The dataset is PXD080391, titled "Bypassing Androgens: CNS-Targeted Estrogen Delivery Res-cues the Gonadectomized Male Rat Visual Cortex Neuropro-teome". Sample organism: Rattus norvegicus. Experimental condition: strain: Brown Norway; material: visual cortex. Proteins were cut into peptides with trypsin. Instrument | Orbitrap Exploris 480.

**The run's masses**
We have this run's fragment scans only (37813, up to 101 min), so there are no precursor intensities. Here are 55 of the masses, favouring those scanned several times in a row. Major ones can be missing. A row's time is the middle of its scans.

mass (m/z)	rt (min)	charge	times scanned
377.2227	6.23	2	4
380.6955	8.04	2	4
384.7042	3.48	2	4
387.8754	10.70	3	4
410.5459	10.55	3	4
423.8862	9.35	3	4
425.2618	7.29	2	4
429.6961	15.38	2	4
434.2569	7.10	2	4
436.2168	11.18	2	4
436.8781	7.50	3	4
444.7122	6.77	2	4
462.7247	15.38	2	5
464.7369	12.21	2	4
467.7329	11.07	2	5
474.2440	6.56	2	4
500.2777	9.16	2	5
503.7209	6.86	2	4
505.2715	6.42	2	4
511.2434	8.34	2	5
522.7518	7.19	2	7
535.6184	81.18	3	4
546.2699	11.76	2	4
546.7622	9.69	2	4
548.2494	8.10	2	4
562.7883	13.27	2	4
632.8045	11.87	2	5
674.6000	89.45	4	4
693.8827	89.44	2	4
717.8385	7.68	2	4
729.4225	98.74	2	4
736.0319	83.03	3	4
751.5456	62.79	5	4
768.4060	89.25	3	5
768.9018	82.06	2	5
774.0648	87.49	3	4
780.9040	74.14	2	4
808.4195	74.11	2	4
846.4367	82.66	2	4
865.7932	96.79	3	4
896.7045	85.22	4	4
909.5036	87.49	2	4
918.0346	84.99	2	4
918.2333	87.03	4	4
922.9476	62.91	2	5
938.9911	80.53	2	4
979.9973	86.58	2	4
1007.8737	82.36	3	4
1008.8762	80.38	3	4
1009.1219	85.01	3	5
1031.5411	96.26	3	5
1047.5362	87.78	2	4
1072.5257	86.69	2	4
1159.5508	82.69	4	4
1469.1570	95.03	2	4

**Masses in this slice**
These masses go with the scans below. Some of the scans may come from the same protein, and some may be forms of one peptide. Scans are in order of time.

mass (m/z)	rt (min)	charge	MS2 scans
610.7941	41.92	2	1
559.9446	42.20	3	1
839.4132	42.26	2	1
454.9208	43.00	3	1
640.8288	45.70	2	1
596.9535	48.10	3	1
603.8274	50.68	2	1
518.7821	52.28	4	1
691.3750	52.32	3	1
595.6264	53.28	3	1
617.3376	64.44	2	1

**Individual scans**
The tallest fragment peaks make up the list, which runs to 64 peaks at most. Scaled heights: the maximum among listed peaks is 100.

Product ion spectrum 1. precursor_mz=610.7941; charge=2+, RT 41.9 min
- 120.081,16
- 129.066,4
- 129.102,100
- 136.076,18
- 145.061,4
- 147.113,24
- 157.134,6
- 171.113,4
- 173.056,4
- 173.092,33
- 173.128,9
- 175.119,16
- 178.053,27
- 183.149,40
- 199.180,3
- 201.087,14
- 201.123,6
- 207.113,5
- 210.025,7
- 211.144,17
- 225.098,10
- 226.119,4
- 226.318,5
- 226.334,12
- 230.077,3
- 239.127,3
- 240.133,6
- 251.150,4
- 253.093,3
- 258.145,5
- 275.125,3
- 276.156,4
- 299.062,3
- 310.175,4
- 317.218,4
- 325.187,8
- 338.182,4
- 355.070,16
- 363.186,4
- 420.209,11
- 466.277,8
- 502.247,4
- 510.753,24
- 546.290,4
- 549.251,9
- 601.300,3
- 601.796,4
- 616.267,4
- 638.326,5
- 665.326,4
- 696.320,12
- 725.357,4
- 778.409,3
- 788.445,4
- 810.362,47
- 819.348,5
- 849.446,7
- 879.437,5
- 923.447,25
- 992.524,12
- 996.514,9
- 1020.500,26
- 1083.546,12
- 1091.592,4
Likeliest peptide: AEPLNFEGSEK
Conf.: very strong
Protein: Beta-hexosaminidase subunit beta (Hexb, Q6AXR4)
Fragment assignments: y1 (147.113), y2 (276.156), y3 (363.186), y4 (420.209), y5 (549.251), y6 (696.320), y7 (810.362), y8 (923.447), y9 (1020.500), y9^2 (510.753), b2 (201.087), y1-H2O (129.102), y2-H2O (258.145), a2 (173.092), internal-PLN (325.187), internal-PLNFE (601.300), F immonium (120.081)

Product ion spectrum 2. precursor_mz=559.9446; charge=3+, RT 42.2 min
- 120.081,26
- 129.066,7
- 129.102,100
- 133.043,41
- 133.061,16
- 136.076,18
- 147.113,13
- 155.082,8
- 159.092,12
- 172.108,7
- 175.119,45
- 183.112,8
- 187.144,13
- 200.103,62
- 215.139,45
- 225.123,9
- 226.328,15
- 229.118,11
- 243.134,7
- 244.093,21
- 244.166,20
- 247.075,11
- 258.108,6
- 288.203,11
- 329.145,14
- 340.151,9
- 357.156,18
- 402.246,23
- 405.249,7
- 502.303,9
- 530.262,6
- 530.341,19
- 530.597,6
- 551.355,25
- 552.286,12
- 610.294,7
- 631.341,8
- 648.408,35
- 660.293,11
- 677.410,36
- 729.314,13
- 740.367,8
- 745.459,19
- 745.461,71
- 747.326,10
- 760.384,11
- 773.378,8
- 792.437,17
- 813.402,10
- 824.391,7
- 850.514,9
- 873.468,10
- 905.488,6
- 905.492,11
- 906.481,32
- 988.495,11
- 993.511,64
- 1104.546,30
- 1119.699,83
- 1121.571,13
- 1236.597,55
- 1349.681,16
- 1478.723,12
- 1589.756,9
Likeliest peptide: AQEIDQSNDFKNLR
Conf.: very strong
Protein: Isovaleryl-CoA dehydrogenase, mitochondrial (Ivd, P12007)
Fragment assignments: y1 (175.119), y2 (288.203), y3 (402.246), y4 (530.341), y5 (677.410), y6 (792.437), y7 (906.481), y8 (993.511), y9 (1121.571), y10 (1236.597), y11 (1349.681), y12 (1478.723), b2 (200.103), b3 (329.145), y9-NH3 (1104.546), y9-H2O^2 (552.286), y10-NH3^2 (610.294), y13-NH3 (1589.756), a2 (172.108), F immonium (120.081)

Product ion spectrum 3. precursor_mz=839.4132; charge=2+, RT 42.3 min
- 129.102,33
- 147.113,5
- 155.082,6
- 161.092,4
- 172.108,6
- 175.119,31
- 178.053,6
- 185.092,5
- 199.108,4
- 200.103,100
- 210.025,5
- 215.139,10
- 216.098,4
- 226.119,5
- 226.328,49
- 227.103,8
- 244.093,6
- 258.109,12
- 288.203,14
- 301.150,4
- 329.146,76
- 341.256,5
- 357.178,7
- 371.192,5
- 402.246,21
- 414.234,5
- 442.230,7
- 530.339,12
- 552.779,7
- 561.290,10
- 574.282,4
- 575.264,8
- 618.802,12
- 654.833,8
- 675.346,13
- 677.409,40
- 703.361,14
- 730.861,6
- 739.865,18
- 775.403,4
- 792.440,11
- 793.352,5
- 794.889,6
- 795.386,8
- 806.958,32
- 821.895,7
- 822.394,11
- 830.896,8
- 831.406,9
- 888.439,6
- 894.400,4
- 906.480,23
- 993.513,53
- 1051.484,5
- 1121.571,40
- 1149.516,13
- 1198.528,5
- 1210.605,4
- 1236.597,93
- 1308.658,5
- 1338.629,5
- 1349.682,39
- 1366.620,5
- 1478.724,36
Same neutral mass as scan 2, at another charge and at about the same time. Recurring here: scan 2's y5, y6, y7, y8, y9, y10, y11 and y12.
Likeliest peptide: AQEIDQSNDFKNLR
Conf.: very strong
Protein: Isovaleryl-CoA dehydrogenase, mitochondrial (Ivd, P12007)
Fragment assignments: y1 (175.119), y2 (288.203), y3 (402.246), y4 (530.339), y5 (677.409), y6 (792.440), y7 (906.480), y8 (993.513), y9 (1121.571), y9^2 (561.290), y10 (1236.597), y10^2 (618.802), y11 (1349.682), y11^2 (675.346), y12 (1478.724), y12^2 (739.865), b2 (200.103), b3 (329.146), b4 (442.230), y6-NH3 (775.403), y9-NH3^2 (552.779), y12-H2O^2 (730.861), y13-H2O^2 (794.889), y13-NH3^2 (795.386), a2 (172.108), a3 (301.150), a4 (414.234), precursor-NH3^2 (830.896), internal-QS (216.098), internal-DQ (244.093), internal-QE (258.109), internal-IDQ (357.178), internal-QEI (371.192), precursor-NH3^2 13C (831.406)

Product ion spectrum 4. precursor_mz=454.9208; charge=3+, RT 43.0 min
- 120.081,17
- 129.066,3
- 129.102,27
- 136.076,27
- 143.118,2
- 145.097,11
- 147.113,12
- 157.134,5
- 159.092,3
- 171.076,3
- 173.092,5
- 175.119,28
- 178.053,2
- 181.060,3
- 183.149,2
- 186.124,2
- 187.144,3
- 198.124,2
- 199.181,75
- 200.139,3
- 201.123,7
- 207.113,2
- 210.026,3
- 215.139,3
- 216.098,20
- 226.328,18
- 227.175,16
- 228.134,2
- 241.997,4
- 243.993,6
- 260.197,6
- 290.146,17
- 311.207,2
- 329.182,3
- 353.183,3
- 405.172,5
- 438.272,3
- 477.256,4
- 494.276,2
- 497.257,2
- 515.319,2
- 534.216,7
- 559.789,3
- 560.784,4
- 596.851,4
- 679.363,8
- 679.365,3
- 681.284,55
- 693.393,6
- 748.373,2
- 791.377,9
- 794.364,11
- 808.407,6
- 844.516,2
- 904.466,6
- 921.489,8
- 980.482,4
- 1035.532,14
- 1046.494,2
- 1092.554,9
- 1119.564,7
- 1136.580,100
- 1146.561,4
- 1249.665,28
Likeliest peptide: IITNLENAYRR
Conf.: very strong
Protein: Beta-hexosaminidase subunit beta (Hexb, Q6AXR4)
Fragment assignments: y1 (175.119), y5 (679.363), y6 (808.407), y7 (921.489), y8 (1035.532), y9 (1136.580), y10 (1249.665), b2 (227.175), y3-NH3 (477.256), y6-NH3 (791.377), y7-NH3 (904.466), y9-H2O^2 (559.789), a2 (199.181), internal-IT-CO (187.144), internal-NL-CO (200.139), internal-IT (215.139), internal-TN (216.098), internal-NL (228.134), internal-ITN (329.182), Y immonium (136.076)
Probably mixed in: IIFEDDR [z=2] - y2 (290.146), y3 (405.172), y4 (534.216), y5 (681.284), y6 (794.364)

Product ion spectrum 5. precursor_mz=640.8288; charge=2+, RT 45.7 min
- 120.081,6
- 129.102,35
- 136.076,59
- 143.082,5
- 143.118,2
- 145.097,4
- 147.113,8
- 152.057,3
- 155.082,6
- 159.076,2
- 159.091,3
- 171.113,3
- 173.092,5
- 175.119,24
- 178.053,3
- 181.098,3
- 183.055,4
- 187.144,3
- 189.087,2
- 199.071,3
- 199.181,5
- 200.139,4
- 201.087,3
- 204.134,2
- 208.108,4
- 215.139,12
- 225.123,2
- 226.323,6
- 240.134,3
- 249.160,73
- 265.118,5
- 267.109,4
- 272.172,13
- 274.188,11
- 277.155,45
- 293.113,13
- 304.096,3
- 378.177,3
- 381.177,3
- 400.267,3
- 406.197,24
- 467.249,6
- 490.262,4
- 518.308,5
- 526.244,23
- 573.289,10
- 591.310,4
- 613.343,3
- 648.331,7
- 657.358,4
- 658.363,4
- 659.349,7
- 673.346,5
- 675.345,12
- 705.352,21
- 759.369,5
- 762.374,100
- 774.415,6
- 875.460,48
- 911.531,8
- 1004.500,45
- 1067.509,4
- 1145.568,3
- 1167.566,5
Likeliest peptide: LYEIGGGTSEVR
Conf.: very strong
Protein: Isovaleryl-CoA dehydrogenase, mitochondrial (Ivd, P12007)
Fragment assignments: y1 (175.119), y2 (274.188), y4 (490.262), y5 (591.310), y6 (648.331), y7 (705.352), y8 (762.374), y9 (875.460), y10 (1004.500), y11 (1167.566), b2 (277.155), b3 (406.197), a2 (249.160), internal-IG-CO (143.118), internal-GT (159.076), internal-IG (171.113), internal-TS (189.087), internal-YE-CO (265.118), internal-YE (293.113), Y immonium (136.076)

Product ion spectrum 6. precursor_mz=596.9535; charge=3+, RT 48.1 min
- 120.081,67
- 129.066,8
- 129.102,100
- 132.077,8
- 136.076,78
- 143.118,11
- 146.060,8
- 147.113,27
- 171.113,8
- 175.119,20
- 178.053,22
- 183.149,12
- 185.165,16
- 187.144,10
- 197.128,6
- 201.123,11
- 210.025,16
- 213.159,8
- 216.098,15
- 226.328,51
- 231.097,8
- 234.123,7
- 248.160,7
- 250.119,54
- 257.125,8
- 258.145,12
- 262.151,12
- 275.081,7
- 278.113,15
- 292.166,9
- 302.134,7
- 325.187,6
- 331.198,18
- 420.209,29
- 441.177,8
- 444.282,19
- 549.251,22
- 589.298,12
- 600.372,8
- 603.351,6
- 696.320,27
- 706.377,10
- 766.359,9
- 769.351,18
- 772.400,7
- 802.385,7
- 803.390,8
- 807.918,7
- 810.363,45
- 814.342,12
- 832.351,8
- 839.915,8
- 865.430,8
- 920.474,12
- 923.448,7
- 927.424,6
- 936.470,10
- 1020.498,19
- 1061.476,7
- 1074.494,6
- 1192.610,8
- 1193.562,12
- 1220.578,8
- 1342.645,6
Against scan 1, the neutral mass is about 568.27 Da heavier. Recurring here: that scan's y1, y4, y5, y6, y7, y8 and y9. Shifted by that mass: that scan's b2 to 769.351 (b6 here).
Likeliest peptide: NYYKAEPLNFEGSEK
Conf.: very strong
Protein: Beta-hexosaminidase subunit beta (Hexb, Q6AXR4)
Fragment assignments: y1 (147.113), y4 (420.209), y5 (549.251), y6 (696.320), y7 (810.363), y8 (923.448), y9 (1020.498), y11 (1220.578), b2 (278.113), b3 (441.177), b6 (769.351), y1-H2O (129.102), y2-H2O (258.145), a2 (250.119), internal-YK (292.166), internal-PLN (325.187), F immonium (120.081), Y immonium (136.076)

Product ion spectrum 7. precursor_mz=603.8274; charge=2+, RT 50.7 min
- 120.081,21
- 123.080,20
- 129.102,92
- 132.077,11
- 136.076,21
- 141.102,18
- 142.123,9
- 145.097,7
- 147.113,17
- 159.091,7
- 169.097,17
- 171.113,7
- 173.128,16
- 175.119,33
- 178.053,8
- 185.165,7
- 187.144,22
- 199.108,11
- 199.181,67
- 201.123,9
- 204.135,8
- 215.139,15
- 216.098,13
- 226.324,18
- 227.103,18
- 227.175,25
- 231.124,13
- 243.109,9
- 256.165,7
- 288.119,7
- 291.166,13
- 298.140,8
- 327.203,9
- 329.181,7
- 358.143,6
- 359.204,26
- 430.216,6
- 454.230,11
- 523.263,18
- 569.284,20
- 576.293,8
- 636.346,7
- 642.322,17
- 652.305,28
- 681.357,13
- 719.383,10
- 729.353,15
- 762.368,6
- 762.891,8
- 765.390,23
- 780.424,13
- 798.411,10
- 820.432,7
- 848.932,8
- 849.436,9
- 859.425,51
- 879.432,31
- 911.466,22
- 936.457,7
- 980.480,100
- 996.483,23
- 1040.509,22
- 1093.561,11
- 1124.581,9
Compared with scan 4, this peptide measures about 156.10 Da lighter. Shared peaks include that scan's b2 and y1. Shifted by that mass: scan 4's y5 to 523.263 (y4 here), y6 to 652.305 (y5 here), y7 to 765.390 (y6 here), y8 to 879.432 (y7 here), y9 to 980.480 (y8 here).
Likeliest peptide: IITNLENAYR
Conf.: very strong
Protein: Beta-hexosaminidase subunit beta (Hexb, Q6AXR4)
Fragment assignments: y1 (175.119), y4 (523.263), y5 (652.305), y6 (765.390), y7 (879.432), y8 (980.480), y9 (1093.561), b2 (227.175), b7-H2O (780.424), a2 (199.181), internal-ITN (329.181), Y immonium (136.076)
Probably mixed in: APEMVNLYSGK [z=2] - y1 (147.113), b2 (169.097), y2 (204.135), y3 (291.166), b3 (298.140), y4 (454.230), y6 (681.357), y8 (911.466), y9 (1040.509)

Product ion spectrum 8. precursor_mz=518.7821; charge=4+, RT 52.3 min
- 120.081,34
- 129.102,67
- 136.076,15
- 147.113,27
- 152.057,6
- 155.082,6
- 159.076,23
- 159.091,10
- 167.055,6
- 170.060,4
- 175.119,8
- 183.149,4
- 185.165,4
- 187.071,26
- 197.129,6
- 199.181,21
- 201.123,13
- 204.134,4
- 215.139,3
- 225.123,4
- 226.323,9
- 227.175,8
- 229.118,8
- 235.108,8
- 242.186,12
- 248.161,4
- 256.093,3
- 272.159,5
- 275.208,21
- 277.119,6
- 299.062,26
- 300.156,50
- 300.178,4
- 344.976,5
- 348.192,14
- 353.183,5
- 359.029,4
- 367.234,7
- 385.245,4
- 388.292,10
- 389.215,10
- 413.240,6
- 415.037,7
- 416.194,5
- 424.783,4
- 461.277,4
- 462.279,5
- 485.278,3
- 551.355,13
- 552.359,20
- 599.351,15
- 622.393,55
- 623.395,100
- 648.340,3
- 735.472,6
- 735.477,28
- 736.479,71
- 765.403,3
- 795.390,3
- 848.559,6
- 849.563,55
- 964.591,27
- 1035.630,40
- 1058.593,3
Likeliest peptide: KKSQSVDITAPGFNPLGGAGK
Conf.: strong
Protein: Oxidation resistance protein 1 (Oxr1, A0A0G2K7Y2)
Fragment assignments: y1 (147.113), y2 (204.134), y5 (389.215), y7 (599.351), y7^2 (300.178), b2^2 (129.102), b10 (1058.593), F immonium (120.081)
Probably mixed in: ADLIAYLKK [z=2] - b2 (187.071), y2 (275.208), b3 (300.156), y3 (388.292), b4 (413.240), y4 (551.355), y5 (622.393), y6 (735.477), y7 (848.559)

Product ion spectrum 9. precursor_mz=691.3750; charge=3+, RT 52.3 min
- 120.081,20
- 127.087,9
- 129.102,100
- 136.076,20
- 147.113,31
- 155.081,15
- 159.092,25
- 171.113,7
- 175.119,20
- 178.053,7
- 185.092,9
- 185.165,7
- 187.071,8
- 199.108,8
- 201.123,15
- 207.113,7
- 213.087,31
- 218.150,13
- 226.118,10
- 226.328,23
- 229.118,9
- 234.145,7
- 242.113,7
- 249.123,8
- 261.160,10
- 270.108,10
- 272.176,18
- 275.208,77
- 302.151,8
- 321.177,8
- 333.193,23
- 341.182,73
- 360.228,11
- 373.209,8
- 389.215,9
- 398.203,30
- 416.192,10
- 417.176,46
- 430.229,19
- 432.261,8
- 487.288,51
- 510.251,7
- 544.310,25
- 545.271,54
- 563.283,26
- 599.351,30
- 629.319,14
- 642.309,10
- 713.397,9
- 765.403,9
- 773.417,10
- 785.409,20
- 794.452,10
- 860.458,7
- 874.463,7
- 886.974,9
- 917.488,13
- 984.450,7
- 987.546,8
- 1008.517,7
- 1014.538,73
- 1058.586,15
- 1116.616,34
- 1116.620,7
Same neutral mass as scan 8, at another charge and at about the same time. Recurring here: scan 8's b2^2, b10, y1, y5 and y7.
Likeliest peptide: KKSQSVDITAPGFNPLGGAGK
Conf.: very strong
Protein: Oxidation resistance protein 1 (Oxr1, A0A0G2K7Y2)
Fragment assignments: y1 (147.113), y5 (389.215), y7 (599.351), y8 (713.397), y9 (860.458), y10 (917.488), y11 (1014.538), b2^2 (129.102), b7 (773.417), b9 (987.546), b10 (1058.586), internal-APG (226.118), internal-PGF (302.151), internal-PGFN (416.192), F immonium (120.081)

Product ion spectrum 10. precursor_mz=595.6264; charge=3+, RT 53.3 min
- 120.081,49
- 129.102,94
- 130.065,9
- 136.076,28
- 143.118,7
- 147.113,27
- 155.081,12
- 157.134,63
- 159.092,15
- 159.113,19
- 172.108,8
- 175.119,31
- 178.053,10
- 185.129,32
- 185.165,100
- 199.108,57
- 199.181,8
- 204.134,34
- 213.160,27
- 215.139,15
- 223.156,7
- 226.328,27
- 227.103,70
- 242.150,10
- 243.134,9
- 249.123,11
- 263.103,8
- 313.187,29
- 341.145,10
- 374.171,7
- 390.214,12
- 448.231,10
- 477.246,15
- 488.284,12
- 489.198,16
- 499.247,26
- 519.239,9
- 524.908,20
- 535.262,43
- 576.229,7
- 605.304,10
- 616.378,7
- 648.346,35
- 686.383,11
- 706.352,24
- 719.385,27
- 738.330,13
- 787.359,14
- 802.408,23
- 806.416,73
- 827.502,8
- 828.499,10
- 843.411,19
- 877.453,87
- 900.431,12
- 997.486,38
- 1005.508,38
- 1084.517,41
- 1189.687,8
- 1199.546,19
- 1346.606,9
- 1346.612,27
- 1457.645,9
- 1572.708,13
Likeliest peptide: VIPEFDSPGHTQSWGK
Conf.: very strong
Protein: Beta-hexosaminidase subunit beta (Hexb, Q6AXR4)
Fragment assignments: y1 (147.113), y2 (204.134), y3 (390.214), y4 (477.246), y5 (605.304), y6 (706.352), y7 (843.411), y8 (900.431), y9 (997.486), y9^2 (499.247), y10 (1084.517), y11 (1199.546), y12 (1346.612), y13^2 (738.330), y14 (1572.708), y14^3 (524.908), b2 (213.160), y1-H2O (129.102), y13-H2O (1457.645), a2 (185.165), internal-PEF (374.171), internal-PEFD (489.198), internal-PEFDS (576.229), F immonium (120.081), W immonium (159.092)

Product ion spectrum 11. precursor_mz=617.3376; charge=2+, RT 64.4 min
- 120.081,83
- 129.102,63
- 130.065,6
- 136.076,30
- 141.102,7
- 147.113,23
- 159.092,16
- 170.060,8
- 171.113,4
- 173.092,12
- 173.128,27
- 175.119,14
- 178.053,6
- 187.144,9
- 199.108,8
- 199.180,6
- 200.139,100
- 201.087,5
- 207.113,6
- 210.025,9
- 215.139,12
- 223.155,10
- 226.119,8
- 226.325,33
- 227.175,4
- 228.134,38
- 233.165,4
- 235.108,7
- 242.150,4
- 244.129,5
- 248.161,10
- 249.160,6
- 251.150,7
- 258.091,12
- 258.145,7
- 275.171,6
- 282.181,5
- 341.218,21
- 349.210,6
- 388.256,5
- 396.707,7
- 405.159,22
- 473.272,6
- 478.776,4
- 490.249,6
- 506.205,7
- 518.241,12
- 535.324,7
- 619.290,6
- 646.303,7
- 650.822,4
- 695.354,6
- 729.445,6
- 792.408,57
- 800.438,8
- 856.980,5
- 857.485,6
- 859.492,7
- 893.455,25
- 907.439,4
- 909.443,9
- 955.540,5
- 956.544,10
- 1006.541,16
Likeliest peptide: NLLTPC(cam)FIQK
Conf.: very strong
Protein: Beta-hexosaminidase subunit beta (Hexb, Q6AXR4)
Fragment assignments: y1 (147.113), y2 (275.171), y3 (388.256), y4 (535.324), y5 (695.354), y6 (792.408), y6^2 (396.707), y7 (893.455), y8 (1006.541), b2 (228.134), b3 (341.218), y1-H2O (129.102), y2-NH3 (258.145), a2 (200.139), internal-TP-CO (171.113), internal-LT-CO (187.144), internal-TP (199.108), internal-LL-CO (199.180), internal-LT (215.139), internal-LL (227.175), internal-IQ (242.150), internal-PC(cam) (258.091), internal-PC(cam)F (405.159), internal-TPC(cam)F (506.205), internal-PC(cam)FI (518.241), internal-PC(cam)FIQ (646.303), F immonium (120.081)

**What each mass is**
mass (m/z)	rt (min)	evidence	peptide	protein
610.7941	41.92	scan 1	AEPLNFEGSEK	Hexb
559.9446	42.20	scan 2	AQEIDQSNDFKNLR	Ivd
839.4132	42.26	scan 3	AQEIDQSNDFKNLR	Ivd
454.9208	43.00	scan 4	IITNLENAYRR	Hexb
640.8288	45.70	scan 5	LYEIGGGTSEVR	Ivd
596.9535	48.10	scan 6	NYYKAEPLNFEGSEK	Hexb
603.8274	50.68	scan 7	IITNLENAYR	Hexb
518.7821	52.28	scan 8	KKSQSVDITAPGFNPLGGAGK	Oxr1
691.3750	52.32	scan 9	KKSQSVDITAPGFNPLGGAGK	Oxr1
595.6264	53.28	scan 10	VIPEFDSPGHTQSWGK	Hexb
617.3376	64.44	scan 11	NLLTPC(cam)FIQK	Hexb

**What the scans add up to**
- Scans 1, 4, 6, 7, 10 and 11: 6 peptides of Beta-hexosaminidase subunit beta (Hexb, Q6AXR4). These scans cover residues 263-278, 282-291, 440-454 and 496-506 of its 537 residues.
- Scans 2, 3 and 5: 2 peptides of Isovaleryl-CoA dehydrogenase, mitochondrial (Ivd, P12007). These scans cover residues 66-79 and 400-411 of its 424 residues.